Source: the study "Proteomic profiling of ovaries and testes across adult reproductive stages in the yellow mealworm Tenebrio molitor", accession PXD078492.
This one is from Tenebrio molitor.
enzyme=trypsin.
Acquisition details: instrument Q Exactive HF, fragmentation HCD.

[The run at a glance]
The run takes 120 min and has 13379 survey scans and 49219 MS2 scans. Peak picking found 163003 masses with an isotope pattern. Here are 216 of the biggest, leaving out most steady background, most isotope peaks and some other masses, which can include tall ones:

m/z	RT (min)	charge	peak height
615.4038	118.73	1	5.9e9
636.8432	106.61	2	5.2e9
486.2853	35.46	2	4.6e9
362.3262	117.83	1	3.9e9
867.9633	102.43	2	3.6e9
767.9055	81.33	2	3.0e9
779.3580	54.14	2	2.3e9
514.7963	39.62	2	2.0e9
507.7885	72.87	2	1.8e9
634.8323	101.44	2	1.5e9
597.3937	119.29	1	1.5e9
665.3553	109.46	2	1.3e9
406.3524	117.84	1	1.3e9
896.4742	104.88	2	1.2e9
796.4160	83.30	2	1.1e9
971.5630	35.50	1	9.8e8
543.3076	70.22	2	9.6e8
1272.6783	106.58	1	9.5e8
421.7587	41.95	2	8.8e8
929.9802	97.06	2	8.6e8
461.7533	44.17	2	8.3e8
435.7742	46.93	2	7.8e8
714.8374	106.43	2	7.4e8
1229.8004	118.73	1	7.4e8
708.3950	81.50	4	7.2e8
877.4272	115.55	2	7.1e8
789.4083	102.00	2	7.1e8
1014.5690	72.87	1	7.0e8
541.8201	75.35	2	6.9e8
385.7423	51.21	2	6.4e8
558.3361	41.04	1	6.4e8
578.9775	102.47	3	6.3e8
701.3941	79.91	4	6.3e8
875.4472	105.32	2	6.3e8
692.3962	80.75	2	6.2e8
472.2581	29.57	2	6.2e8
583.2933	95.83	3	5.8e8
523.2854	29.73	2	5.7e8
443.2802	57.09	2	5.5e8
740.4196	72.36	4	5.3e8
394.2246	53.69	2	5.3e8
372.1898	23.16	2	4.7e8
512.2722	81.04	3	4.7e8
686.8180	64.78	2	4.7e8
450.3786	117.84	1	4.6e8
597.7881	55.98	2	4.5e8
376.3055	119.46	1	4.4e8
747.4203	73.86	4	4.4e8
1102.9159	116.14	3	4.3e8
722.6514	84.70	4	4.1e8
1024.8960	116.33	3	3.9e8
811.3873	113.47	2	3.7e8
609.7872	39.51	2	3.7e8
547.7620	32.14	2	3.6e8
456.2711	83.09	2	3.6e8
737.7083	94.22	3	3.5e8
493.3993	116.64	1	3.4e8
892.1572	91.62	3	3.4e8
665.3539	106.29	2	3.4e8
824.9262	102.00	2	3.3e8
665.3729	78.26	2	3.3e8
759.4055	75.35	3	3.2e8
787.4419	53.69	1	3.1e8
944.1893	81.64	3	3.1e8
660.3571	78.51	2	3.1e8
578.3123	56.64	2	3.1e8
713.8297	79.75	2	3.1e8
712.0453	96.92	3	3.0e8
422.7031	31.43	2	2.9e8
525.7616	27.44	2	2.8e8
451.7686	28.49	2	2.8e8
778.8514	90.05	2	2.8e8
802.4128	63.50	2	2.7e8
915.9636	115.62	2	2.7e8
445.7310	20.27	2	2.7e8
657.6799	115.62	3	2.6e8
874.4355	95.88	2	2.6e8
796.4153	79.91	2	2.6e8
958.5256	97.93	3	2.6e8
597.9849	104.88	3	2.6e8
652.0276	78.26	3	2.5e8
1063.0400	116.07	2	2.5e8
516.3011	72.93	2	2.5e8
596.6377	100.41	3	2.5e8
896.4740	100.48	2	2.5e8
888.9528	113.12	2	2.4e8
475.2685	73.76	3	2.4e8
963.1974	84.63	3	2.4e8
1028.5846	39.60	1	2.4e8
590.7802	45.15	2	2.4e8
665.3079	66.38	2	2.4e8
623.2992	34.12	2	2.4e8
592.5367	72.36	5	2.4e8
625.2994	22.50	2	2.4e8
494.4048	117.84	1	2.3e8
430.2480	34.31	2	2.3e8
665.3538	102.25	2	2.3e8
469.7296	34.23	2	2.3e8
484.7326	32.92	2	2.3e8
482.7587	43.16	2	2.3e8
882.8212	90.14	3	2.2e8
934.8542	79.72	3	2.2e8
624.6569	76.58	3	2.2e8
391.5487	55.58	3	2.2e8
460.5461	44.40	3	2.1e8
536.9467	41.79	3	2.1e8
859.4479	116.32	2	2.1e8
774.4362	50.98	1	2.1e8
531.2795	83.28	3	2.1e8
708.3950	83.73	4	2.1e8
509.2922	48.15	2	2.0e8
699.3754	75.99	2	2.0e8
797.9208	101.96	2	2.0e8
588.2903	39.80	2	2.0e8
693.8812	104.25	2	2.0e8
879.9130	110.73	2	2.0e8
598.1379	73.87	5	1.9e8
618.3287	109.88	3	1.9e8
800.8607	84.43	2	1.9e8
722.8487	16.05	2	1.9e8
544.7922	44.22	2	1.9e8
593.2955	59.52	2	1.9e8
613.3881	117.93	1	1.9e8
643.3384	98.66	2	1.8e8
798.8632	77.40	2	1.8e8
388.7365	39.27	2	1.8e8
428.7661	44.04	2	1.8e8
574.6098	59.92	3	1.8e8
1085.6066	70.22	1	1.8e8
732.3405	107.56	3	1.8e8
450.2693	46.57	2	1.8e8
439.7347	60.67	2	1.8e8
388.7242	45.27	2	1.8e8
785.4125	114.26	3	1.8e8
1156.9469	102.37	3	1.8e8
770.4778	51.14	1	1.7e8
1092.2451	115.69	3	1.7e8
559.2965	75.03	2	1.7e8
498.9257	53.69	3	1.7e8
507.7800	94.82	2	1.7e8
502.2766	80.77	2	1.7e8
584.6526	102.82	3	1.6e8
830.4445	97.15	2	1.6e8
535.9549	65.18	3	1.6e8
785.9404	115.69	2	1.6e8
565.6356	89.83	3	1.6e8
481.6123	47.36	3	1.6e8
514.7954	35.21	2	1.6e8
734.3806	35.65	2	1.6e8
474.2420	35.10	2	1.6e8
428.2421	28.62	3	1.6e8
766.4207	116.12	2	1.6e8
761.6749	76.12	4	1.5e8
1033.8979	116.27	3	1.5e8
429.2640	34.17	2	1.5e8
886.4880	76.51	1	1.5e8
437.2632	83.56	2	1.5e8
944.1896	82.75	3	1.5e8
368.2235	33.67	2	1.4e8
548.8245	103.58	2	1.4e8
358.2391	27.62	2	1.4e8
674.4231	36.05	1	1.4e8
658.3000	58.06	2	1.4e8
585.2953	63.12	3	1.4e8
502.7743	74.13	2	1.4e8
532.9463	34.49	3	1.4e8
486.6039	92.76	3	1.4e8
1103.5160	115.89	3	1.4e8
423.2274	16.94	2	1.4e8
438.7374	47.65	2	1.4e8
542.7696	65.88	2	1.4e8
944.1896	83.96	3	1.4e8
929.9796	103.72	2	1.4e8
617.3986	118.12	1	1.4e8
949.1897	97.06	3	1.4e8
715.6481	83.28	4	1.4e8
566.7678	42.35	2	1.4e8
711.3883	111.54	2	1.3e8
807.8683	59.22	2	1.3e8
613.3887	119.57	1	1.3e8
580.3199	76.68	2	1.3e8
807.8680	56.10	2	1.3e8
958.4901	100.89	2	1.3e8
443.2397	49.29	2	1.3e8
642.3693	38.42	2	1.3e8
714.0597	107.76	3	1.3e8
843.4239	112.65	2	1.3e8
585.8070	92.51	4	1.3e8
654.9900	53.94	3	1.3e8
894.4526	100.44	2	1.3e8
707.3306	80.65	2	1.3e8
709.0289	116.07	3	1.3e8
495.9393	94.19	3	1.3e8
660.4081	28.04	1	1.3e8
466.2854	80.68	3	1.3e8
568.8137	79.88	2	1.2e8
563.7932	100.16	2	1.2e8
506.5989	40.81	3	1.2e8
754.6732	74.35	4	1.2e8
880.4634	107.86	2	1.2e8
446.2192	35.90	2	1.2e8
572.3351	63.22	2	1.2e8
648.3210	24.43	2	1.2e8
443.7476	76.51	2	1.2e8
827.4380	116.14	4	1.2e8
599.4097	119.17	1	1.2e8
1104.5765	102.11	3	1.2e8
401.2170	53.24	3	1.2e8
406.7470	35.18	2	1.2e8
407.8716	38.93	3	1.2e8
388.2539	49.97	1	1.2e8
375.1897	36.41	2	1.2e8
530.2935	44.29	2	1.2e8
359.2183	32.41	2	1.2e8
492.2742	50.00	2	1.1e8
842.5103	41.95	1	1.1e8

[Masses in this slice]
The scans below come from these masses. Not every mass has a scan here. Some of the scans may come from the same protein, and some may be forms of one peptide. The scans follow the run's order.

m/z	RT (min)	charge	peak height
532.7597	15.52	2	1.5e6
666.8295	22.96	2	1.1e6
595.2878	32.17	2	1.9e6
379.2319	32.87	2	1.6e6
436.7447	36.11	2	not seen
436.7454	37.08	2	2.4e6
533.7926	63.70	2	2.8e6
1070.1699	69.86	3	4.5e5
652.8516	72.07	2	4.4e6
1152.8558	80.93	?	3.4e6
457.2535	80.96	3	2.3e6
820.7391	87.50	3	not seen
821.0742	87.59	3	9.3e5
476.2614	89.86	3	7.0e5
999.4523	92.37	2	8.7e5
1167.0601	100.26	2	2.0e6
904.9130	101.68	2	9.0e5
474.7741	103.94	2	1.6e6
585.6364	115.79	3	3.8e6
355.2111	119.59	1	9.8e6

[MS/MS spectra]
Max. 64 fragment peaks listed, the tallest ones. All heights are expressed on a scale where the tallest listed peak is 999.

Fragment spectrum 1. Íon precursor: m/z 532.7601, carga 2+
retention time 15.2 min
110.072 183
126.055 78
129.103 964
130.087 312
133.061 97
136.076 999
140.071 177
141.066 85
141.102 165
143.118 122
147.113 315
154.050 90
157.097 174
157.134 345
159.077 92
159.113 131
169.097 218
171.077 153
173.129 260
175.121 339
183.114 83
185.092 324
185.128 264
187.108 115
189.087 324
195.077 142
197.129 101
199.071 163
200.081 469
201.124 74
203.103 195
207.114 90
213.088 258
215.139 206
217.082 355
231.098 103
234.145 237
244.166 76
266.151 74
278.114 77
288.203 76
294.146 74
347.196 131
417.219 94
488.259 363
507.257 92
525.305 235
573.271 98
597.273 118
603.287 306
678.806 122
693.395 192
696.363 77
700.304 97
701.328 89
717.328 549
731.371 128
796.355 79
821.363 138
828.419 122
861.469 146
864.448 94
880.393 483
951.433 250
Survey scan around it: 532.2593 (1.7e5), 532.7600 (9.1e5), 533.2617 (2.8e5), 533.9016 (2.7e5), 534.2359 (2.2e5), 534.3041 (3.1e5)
Ions assigned: 136.076: Imm-Y | 717.328: y6 | 880.393: y7 | 488.259: y4 | 157.134: a2 | 175.121: y1 | 603.287: y5 | 185.128: b2 | 951.433: y8 | 700.304: y6-17 | 417.219: y3
Rank 1: LAYNDANQR
Match confidence: near certain, 99%
From: MOSC domain-containing protein (GEV33_001246, A0A8J6HMN1)

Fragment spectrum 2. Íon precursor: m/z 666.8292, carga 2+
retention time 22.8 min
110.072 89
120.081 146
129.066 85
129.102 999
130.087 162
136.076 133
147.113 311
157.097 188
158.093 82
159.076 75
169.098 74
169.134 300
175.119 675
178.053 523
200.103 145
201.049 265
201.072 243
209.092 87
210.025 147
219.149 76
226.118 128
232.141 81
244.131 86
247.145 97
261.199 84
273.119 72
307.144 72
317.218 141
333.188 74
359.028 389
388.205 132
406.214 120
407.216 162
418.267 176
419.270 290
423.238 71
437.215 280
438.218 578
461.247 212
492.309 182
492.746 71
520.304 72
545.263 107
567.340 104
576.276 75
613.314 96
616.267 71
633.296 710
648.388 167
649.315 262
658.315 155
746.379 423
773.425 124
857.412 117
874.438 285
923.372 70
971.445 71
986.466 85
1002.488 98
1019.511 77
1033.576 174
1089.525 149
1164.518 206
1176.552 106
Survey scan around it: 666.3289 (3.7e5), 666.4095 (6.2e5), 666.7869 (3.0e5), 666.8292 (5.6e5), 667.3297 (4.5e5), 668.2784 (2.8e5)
Ions assigned: 129.102: a2 | 633.296: y6 | 175.119: y1 | 746.379: y7 | 874.438: y8 | 461.247: y4 | 157.097: b2 | 658.315: prec-17^2+ | 1089.525: y10 | 226.118: b3-18 | 857.412: y8-17 | 545.263: y10^2+ | 1176.552: y11 | 1002.488: y9 | 244.131: b3 | 158.093: y1-17 | 232.141: y2 | 576.276: y5 | 159.076: int. TG | 333.188: y3 | 492.746: y9-18^2+ | 616.267: y6-17
Rank 1: GVSSQQIGDQTGR
Match confidence: near certain, 99%
From: Uncharacterized protein (GEV33_008912, A0A8J6L9R2)

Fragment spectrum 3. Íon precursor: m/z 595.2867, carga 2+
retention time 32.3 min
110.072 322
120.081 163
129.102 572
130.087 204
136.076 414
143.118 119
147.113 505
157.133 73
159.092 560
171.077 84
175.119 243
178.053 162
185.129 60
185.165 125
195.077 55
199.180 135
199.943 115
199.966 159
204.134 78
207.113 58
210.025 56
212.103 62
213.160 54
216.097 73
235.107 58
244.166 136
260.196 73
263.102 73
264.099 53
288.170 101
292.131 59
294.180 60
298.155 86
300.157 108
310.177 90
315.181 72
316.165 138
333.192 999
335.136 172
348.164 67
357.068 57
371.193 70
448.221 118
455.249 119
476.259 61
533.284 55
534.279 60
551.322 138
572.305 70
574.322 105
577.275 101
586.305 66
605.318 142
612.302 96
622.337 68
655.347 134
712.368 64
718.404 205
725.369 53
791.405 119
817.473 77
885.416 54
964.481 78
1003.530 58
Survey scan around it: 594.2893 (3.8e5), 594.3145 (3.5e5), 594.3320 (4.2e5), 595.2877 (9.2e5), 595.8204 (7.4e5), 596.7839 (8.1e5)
Ions assigned: -
Rank 1: no reliable match

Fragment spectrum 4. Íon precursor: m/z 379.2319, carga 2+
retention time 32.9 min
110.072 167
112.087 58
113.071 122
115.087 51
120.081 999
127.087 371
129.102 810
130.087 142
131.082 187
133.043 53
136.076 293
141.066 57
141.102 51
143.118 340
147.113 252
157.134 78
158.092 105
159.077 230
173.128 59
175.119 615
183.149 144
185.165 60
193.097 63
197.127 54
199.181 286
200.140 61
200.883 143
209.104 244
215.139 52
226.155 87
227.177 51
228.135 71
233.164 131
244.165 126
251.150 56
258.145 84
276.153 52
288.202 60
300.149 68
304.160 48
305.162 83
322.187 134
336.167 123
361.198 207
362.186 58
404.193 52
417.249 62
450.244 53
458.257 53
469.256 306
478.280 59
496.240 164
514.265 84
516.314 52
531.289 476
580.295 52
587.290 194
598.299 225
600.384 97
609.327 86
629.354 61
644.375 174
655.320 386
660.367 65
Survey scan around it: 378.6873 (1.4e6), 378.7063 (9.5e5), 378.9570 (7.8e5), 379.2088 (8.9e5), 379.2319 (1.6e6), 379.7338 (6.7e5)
Ions assigned: 175.119: y1 | 531.289: y5 | 199.181: a2 | 644.375: y6 | 158.092: y1-17 | 514.265: y5-17 | 417.249: y3 | 288.202: y2 | 112.087: Imm-R-17 | 227.177: b2
Rank 1: LLGGEIR
Match confidence: likely, 75%
From: Protein kinase domain-containing protein (GEV33_007302, A0A8J6HIY1), if the peptide is right

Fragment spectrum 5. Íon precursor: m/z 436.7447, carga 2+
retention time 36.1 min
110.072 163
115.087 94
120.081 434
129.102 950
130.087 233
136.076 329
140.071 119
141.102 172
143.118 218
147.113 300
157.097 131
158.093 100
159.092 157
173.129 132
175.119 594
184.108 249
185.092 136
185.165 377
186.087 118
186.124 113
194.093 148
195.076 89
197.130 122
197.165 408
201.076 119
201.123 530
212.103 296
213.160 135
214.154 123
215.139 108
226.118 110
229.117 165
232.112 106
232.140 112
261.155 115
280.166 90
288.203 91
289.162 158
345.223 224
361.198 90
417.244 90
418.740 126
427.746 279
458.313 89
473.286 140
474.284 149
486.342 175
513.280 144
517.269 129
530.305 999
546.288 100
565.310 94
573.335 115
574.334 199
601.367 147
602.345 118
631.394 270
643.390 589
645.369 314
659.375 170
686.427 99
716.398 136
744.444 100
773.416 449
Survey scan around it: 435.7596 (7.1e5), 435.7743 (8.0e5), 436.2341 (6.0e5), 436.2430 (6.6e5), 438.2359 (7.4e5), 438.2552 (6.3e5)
Ions assigned: 129.102: a2 | 175.119: y1 | 773.416: y7 | 486.342: y4 | 601.367: y5 | 716.398: y6 | 157.097: b2 | 158.093: y1-17 | 288.203: y2
Rank 1: VGDDVVLR
Match confidence: near certain, 99%
From: MOSC domain-containing protein (GEV33_001246, A0A8J6HMN1)

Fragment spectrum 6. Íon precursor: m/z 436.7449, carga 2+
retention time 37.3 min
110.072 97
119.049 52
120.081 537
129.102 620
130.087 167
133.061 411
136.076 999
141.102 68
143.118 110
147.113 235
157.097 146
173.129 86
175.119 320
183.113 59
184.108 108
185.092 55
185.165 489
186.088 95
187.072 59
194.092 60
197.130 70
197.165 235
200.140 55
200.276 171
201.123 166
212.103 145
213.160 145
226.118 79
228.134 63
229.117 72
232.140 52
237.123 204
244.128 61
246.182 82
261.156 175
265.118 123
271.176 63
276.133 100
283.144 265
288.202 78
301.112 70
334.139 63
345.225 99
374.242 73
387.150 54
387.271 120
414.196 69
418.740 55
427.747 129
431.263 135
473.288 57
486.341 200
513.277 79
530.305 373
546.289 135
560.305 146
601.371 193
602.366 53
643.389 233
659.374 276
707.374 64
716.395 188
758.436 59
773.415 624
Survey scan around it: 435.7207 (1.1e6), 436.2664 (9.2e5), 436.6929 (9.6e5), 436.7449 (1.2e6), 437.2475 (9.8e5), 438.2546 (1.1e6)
The same precursor as scan 5. Recurring here: that scan's b2, y1, y2, y4, y5, y6 and y7.
Ions assigned: 773.415: y7 | 129.102: a2 | 175.119: y1 | 486.341: y4 | 601.371: y5 | 716.395: y6 | 157.097: b2 | 387.271: y3 | 288.202: y2 | 271.176: y2-17 | 244.128: a3 | 387.150: b4
Rank 1: VGDDVVLR
Match confidence: near certain, 99%
From: MOSC domain-containing protein (GEV33_001246, A0A8J6HMN1)

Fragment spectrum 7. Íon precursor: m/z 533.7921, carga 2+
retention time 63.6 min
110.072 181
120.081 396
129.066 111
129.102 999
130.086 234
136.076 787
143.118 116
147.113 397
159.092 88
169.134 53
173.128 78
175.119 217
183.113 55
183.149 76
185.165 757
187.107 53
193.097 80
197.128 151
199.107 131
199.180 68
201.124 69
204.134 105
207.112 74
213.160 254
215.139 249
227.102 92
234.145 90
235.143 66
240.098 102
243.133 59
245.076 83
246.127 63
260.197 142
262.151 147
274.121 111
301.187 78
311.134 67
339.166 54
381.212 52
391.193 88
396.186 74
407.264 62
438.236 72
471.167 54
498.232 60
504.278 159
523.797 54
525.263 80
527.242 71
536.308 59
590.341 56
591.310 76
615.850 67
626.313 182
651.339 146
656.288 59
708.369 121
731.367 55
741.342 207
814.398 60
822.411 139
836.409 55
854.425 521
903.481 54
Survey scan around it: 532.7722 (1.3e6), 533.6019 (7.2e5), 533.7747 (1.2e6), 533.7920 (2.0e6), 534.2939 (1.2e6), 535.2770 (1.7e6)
Ions assigned: 129.102: y1-18 | 185.165: a2 | 854.425: y8 | 147.113: y1 | 120.081: Imm-F | 213.160: b2 | 130.086: y1-17 | 741.342: y7 | 626.313: y6 | 234.145: y2 | 525.263: y5 | 438.236: y4 | 836.409: y8-18 | 381.212: y3
Rank 1: VILDTSGFSK
Match confidence: near certain, 99%
From: tRNA selenocysteine-associated protein 1 (GEV33_001764, A0A8J6HSL7)
Probably co-isolated: ELNGFLESR, charge 2, m/z 532.77; its peaks: 175.119: y1 | 243.133: b2 | 262.151: y2 | 391.193: y3 | 504.278: y4 | 708.369: y6 | 822.411: y7

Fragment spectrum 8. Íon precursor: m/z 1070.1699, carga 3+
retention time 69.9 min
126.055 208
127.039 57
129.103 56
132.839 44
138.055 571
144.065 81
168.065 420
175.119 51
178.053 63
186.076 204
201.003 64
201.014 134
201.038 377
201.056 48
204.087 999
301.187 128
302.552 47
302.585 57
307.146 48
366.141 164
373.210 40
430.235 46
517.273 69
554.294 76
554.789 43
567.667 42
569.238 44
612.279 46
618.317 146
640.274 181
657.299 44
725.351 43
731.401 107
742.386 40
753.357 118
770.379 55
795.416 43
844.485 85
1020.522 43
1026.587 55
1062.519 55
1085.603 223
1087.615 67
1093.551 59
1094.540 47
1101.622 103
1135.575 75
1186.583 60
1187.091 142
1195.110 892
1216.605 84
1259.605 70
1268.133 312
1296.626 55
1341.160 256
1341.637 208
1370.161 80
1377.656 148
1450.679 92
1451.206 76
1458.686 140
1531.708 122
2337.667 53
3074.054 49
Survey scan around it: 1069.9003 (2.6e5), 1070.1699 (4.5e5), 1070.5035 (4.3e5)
Ions assigned: -
Rank 1: none found

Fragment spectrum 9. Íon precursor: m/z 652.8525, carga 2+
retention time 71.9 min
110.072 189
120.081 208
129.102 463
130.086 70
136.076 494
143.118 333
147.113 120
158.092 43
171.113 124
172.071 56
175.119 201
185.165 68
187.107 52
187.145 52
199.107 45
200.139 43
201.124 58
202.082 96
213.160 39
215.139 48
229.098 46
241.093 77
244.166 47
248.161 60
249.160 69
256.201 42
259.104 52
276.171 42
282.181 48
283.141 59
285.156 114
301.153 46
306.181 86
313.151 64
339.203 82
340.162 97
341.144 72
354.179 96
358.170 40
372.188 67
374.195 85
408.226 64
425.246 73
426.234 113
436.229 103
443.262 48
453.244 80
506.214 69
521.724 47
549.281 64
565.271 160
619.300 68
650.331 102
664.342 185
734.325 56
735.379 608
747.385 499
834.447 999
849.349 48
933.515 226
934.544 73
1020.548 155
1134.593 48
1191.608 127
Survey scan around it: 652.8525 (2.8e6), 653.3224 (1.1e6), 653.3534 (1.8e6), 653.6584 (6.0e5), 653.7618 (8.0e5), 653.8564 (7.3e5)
Ions assigned: 834.447: y7 | 735.379: y6 | 143.118: a2 | 933.515: y8 | 120.081: Imm-F | 175.119: y1 | 664.342: y5 | 565.271: y4 | 1020.548: y9 | 1191.608: y11 | 171.113: b2 | 285.156: b3 | 436.229: y3 | 202.082: int. NS | 354.179: b4-18 | 453.244: b5-18 | 241.093: int. GNS-18 | 372.188: b4 | 283.141: int. NSV-18 | 172.071: int. GN | 187.107: int. SV | 259.104: int. GNS | 1134.593: y10 | 301.153: int. NSV | 158.092: y1-17 | 358.170: int. GNSV
Rank 1: IGNSVVAVENFR
Match confidence: near certain, 99%
From: MOSC domain-containing protein (GEV33_001246, A0A8J6HMN1)

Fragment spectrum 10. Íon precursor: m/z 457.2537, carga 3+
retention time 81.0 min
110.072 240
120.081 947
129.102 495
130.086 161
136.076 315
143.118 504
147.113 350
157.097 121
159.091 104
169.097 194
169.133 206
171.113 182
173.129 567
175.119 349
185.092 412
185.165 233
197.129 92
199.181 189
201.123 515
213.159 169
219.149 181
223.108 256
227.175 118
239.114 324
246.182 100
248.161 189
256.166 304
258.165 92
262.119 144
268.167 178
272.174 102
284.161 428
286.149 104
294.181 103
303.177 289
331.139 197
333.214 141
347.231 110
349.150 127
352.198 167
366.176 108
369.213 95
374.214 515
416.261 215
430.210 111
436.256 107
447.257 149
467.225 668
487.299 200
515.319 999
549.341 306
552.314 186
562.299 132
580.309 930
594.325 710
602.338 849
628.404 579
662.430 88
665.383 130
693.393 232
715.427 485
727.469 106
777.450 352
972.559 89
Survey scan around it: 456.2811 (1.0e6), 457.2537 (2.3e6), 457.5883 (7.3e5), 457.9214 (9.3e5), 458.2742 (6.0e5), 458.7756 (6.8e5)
Ions assigned: 120.081: Imm-F | 580.309: b5 | 594.325: y5 | 467.225: b4 | 129.102: y1-18 | 147.113: y1 | 239.114: b2 | 110.072: Imm-H | 693.393: y6 | 331.139: int. FNS-18 | 552.314: a5 | 352.198: b3 | 130.086: y1-17 | 447.257: y4 | 333.214: y3 | 562.299: b5-18 | 349.150: int. FNS | 366.176: int. HLD | 246.182: y2
Rank 1: THLDLPVFNSVK
Match confidence: near certain, 99%
From: Succinate--CoA ligase [ADP/GDP-forming] subunit alpha, mitochondrial (GEV33_005691, A0A8J6LDS1)

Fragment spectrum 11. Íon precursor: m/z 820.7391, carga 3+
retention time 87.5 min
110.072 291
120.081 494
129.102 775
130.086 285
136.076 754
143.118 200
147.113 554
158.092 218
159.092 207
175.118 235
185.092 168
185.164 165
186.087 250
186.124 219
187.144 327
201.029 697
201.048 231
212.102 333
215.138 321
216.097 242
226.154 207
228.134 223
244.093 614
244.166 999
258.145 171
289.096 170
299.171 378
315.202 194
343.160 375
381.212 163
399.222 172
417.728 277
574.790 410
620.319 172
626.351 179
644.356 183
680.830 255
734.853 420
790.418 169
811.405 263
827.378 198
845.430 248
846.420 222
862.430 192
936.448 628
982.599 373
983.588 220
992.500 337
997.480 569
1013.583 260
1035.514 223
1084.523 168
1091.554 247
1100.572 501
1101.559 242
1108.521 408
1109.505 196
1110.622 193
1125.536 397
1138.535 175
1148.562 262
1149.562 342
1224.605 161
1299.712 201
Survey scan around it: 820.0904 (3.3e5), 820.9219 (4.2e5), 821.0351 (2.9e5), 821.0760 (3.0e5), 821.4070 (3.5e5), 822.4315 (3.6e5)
Ions assigned: 244.166: y2 | 129.102: y1-18 | 136.076: Imm-Y | 936.448: y7 | 147.113: y1 | 1149.562: y9 | 130.086: y1-17 | 680.830: y11^2+ | 1035.514: y8 | 226.154: y2-18 | 159.092: Imm-W | 315.202: b3
Rank 1: KSVPVETGTSNPNNVDYDWLPK
Match confidence: very likely, 90%
From: Translocon-associated protein subunit alpha (GEV33_009612, A0A8J6HEB3)

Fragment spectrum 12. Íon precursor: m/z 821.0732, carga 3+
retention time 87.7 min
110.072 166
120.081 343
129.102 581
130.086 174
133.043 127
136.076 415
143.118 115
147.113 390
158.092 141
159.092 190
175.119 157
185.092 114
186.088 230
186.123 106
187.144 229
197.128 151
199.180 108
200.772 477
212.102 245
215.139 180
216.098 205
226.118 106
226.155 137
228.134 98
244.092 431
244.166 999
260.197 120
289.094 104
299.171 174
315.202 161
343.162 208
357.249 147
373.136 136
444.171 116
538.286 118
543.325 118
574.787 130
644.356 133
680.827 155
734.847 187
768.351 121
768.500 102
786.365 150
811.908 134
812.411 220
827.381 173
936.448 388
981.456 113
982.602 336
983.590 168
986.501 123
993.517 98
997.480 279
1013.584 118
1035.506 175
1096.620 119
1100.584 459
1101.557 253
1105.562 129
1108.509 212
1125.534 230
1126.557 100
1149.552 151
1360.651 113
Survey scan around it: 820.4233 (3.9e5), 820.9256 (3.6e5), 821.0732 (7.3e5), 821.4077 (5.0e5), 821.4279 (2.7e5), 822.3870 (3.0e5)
Ions assigned: 244.166: y2 | 129.102: y1-18 | 136.076: Imm-Y | 147.113: y1 | 936.448: y7 | 159.092: Imm-W | 1035.506: y8 | 130.086: y1-17 | 315.202: b3 | 680.827: y11^2+ | 1149.552: y9 | 357.249: y3 | 226.155: y2-18 | 986.501: b10 | 543.325: y4 | 1360.651: y11
Rank 1: KSVPVETGTSNPNNVDYDWLPK as its M+1 isotope
Match confidence: very likely, 85%
Close rivals: KSVPVETGTSN(deam)PNNVDYDWLPK - long shot, 5%
A deamidated peptide is hard to tell from a heavier isotope of the unmodified one.
From: Translocon-associated protein subunit alpha (GEV33_009612, A0A8J6HEB3)

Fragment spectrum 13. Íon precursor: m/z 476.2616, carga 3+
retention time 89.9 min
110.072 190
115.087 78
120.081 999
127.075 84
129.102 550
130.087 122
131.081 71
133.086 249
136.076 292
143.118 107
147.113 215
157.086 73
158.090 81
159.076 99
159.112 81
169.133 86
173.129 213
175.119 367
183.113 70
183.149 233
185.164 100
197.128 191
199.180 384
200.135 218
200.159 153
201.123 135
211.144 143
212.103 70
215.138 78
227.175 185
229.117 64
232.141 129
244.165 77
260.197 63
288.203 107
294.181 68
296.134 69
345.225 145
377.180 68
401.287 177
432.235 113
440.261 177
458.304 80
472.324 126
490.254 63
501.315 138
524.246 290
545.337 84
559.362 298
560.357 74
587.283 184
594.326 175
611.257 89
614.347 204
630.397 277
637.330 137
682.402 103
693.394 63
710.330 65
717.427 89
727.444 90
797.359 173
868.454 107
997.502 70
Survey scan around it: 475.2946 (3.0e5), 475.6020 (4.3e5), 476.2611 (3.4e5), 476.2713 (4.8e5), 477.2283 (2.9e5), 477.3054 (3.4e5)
Relative to scan 10, this peptide measures about 57.02 Da heavier. Shared peaks include scan 10's y1, y5 and y6. Moved by the same mass: scan 10's b2 to 296.134, b4 to 524.246, b5 to 637.330.
Ions assigned: 120.081: Imm-F | 129.102: y1-18 | 524.246: b4 | 147.113: y1 | 110.072: Imm-H | 594.326: y5 | 637.330: b5 | 130.087: y1-17 | 159.076: b1 | 131.081: a1 | 296.134: b2 | 693.394: y6
Rank 1: (cam)-THLDLPVFNSVK
Match confidence: likely, 70%
From: Succinate--CoA ligase [ADP/GDP-forming] subunit alpha, mitochondrial (GEV33_005691, A0A8J6LDS1), if the peptide is right

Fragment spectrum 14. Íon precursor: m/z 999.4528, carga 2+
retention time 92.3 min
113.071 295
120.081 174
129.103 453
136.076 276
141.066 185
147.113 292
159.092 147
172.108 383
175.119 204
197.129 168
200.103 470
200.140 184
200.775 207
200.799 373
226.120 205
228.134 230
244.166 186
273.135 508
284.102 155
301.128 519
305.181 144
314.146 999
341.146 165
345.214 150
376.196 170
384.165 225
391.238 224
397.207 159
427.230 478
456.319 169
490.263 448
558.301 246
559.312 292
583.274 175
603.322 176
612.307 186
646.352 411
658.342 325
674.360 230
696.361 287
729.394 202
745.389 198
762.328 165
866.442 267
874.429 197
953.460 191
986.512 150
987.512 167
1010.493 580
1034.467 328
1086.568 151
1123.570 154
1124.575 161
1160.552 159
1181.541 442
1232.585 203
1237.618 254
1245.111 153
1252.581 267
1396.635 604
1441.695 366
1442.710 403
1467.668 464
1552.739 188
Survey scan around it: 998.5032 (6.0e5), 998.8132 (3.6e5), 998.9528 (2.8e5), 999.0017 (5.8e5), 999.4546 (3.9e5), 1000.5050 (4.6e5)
Ions assigned: 1396.635: y13 | 301.128: b2 | 273.135: a2 | 1467.668: y14 | 1181.541: y10 | 1034.467: y9 | 1252.581: y11 | 674.360: y6 | 384.165: b3-18 | 175.119: y1 | 745.389: y7 | 874.429: y8 | 603.322: y5 | 583.274: b5-18 | 120.081: Imm-F | 376.196: y3 | 284.102: b2-17 | 159.092: Imm-W
Rank 1: NWTQAGSAFC(cam)EAANLNSR as its M+1 isotope
Match confidence: near certain, 99%
From: Succinate--CoA ligase [ADP/GDP-forming] subunit alpha, mitochondrial (GEV33_005691, A0A8J6LDS1)

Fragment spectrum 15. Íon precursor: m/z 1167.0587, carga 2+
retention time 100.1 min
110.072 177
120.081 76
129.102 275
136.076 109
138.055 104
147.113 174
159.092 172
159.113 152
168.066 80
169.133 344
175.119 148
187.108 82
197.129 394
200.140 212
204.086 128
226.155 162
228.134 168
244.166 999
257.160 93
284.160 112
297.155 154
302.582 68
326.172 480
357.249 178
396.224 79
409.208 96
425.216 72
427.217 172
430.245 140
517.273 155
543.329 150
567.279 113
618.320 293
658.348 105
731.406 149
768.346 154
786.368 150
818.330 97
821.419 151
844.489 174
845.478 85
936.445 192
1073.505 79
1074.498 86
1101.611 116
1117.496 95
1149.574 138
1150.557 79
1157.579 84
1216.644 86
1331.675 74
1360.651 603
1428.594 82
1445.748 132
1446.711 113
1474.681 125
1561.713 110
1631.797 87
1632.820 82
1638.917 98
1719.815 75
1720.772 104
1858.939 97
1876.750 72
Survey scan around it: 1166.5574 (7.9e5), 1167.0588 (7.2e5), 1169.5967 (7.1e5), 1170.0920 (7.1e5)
Ions assigned: 244.166: y2 | 1360.651: y11 | 326.172: int. PVE | 129.102: y1-18 | 936.445: y7 | 357.249: y3 | 147.113: y1 | 159.092: Imm-W | 427.217: int. PVET | 226.155: y2-18 | 159.113: a2 | 821.419: y6 | 543.329: y4 | 284.160: b3 | 1561.713: y13 | 136.076: Imm-Y | 187.108: b2 | 1073.505: y19^2+ | 425.216: int. PNNV
Rank 1: SVPVETGTSNPNNVDYDWLPK as its M+1 isotope
Match confidence: near certain, 99%
From: Translocon-associated protein subunit alpha (GEV33_009612, A0A8J6HEB3)

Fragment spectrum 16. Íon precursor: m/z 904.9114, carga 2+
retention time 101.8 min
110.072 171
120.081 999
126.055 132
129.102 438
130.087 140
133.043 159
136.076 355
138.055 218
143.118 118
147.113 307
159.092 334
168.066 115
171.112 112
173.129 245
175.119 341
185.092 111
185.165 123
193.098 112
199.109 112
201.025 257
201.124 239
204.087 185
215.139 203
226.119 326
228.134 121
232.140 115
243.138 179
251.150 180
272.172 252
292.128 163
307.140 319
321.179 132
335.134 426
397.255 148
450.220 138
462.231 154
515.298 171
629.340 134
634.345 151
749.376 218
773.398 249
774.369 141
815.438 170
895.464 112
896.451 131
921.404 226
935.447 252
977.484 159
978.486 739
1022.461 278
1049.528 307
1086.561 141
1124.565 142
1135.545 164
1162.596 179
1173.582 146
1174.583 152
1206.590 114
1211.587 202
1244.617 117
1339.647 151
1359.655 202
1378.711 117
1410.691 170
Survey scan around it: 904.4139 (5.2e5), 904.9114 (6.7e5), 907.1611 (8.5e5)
Ions assigned: 129.102: y1-18 | 159.092: Imm-W | 147.113: y1 | 935.447: y8 | 749.376: y7 | 215.139: a2 | 243.138: b2 | 1162.596: y10 | 133.043: Imm-C(cam) | 634.345: y6 | 130.087: y1-17 | 450.220: y4 | 321.179: y3
Rank 1: IEQDC(cam)NLWDALESSK as its M+1 isotope
Match confidence: near certain, 98%
From: tRNA selenocysteine-associated protein 1 (GEV33_001764, A0A8J6HSL7)

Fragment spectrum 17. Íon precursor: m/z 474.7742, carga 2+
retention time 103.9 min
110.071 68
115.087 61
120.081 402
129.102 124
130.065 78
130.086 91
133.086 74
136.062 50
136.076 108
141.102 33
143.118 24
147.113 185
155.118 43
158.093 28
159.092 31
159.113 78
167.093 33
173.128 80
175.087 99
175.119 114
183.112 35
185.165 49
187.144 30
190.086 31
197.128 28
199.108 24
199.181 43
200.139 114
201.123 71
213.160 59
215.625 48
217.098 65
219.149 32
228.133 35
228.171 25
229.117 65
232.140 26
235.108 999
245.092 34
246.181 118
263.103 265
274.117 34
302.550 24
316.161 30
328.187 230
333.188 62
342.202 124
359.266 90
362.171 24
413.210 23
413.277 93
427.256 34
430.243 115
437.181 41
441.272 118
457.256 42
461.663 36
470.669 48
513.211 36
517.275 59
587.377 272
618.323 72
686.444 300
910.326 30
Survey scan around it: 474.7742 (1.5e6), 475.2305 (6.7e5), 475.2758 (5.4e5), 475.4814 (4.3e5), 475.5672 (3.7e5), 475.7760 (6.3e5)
Ions assigned: 235.108: a2 | 120.081: Imm-F | 686.444: y6 | 587.377: y5 | 263.103: b2 | 328.187: int. VLD | 147.113: y1 | 129.102: y1-18 | 342.202: int. LDL | 246.181: y2 | 441.272: int. VLDL | 130.086: y1-17 | 359.266: y3 | 201.123: int. LD-28 | 229.117: int. LD | 213.160: int. VL | 185.165: int. VL-28 | 245.092: b2-18 | 228.171: y2-18 | 362.171: b3
Rank 1: DFVLDLVK
Match confidence: likely, 75%
From: Translocon-associated protein subunit alpha (GEV33_009612, A0A8J6HEB3), if the peptide is right

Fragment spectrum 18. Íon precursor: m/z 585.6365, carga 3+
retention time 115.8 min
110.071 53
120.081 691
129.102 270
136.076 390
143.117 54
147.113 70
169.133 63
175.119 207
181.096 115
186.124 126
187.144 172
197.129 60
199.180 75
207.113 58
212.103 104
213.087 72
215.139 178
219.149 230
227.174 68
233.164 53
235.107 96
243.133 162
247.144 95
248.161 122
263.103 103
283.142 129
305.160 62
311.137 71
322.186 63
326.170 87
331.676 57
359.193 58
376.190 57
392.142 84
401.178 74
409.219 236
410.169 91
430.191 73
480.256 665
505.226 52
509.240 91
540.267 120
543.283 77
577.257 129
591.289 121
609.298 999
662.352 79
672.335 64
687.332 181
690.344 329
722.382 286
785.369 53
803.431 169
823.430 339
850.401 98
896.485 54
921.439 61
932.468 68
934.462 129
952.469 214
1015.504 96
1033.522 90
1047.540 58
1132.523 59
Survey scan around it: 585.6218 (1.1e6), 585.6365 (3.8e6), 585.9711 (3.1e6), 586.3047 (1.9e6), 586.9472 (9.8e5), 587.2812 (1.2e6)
Ions assigned: 609.298: y5 | 120.081: Imm-F | 480.256: y4 | 823.430: y7 | 690.344: b6 | 722.382: y6 | 409.219: y3 | 952.469: y8 | 175.119: y1 | 215.139: int. TL | 187.144: int. TL-28 | 803.431: b7 | 243.133: int. LE | 934.462: y8-18 | 577.257: b5 | 186.124: b2 | 591.289: y5-18 | 263.103: int. DF | 235.107: int. SF | 1015.504: b9-18 | 1033.522: b9 | 392.142: int. EDF | 662.352: a6 | 199.180: int. IL-28 | 430.191: b4 | 932.468: b8 | 227.174: int. IL | 672.335: b6-18 | 322.186: y2 | 305.160: y2-17 | 197.129: int. TL-18 | 207.113: int. SF-28 | 1047.540: y9-18 | 505.226: int. EDFI
Rank 1: GKEDFILETLEASFR
Match confidence: near certain, 99%
From: Translocon-associated protein subunit alpha (GEV33_009612, A0A8J6HEB3)
Probably co-isolated: VFFDIPNAYFYETK, charge 3, m/z 585.29; its peaks: 147.113: y1 | 247.144: b2 | 248.161: y2 | 509.240: b4 | 540.267: y4 | 687.332: y5 | 850.401: y6 | 921.439: y7 | 1132.523: y9

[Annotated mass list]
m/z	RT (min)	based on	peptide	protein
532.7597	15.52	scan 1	LAYNDANQR	MOSC domain-containing protein (A0A8J6HMN1)
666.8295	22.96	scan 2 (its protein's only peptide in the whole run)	GVSSQQIGDQTGR	Uncharacterized protein (A0A8J6L9R2) (rests on one peptide)
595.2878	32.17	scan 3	not assigned	-
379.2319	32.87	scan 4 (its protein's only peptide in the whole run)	LLGGEIR (uncertain)	Protein kinase domain-containing protein (A0A8J6HIY1), if the peptide is right (rests on one peptide)
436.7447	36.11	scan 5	VGDDVVLR	MOSC domain-containing protein (A0A8J6HMN1)
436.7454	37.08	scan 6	VGDDVVLR	MOSC domain-containing protein (A0A8J6HMN1)
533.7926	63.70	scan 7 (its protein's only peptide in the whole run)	VILDTSGFSK	tRNA selenocysteine-associated protein 1 (A0A8J6HSL7) (rests on one peptide)
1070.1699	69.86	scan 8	not assigned	-
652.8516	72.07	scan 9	IGNSVVAVENFR	MOSC domain-containing protein (A0A8J6HMN1)
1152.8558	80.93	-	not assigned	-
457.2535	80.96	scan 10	THLDLPVFNSVK	Succinate--CoA ligase [ADP/GDP-forming] subunit alpha, mitochondrial (A0A8J6LDS1)
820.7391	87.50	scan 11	KSVPVETGTSNPNNVDYDWLPK	Translocon-associated protein subunit alpha (A0A8J6HEB3)
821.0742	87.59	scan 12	KSVPVETGTSNPNNVDYDWLPK as its M+1 isotope	Translocon-associated protein subunit alpha (A0A8J6HEB3)
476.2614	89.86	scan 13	(cam)-THLDLPVFNSVK (uncertain)	Succinate--CoA ligase [ADP/GDP-forming] subunit alpha, mitochondrial (A0A8J6LDS1), if the peptide is right
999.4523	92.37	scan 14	NWTQAGSAFC(cam)EAANLNSR as its M+1 isotope	Succinate--CoA ligase [ADP/GDP-forming] subunit alpha, mitochondrial (A0A8J6LDS1)
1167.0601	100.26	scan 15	SVPVETGTSNPNNVDYDWLPK as its M+1 isotope	Translocon-associated protein subunit alpha (A0A8J6HEB3)
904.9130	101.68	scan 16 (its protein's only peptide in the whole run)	IEQDC(cam)NLWDALESSK as its M+1 isotope	tRNA selenocysteine-associated protein 1 (A0A8J6HSL7) (rests on one peptide)
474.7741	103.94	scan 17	DFVLDLVK (uncertain)	Translocon-associated protein subunit alpha (A0A8J6HEB3), if the peptide is right
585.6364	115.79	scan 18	GKEDFILETLEASFR	Translocon-associated protein subunit alpha (A0A8J6HEB3)
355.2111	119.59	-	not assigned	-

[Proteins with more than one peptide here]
- Scans 1, 5, 6 and 9: 3 peptides of MOSC domain-containing protein (GEV33_001246, A0A8J6HMN1). These scans cover residues 173-181, 227-238 and 261-268 of its 276 residues.
- Scans 7 and 16: 2 peptides of tRNA selenocysteine-associated protein 1 (GEV33_001764, A0A8J6HSL7). These scans cover residues 347-356 and 491-505 of its 515 residues.
- Scans 10 and 14: 2 peptides of Succinate--CoA ligase [ADP/GDP-forming] subunit alpha, mitochondrial (GEV33_005691, A0A8J6LDS1). These scans cover residues 78-89 and 363-380 of its 1049 residues. Scan 13 may belong here too.
- Scans 11, 12, 15 and 18: 3 peptides of Translocon-associated protein subunit alpha (GEV33_009612, A0A8J6HEB3). These scans cover residues 1422-1436 and 1551-1572 of its 1606 residues. Scan 17 may belong here too.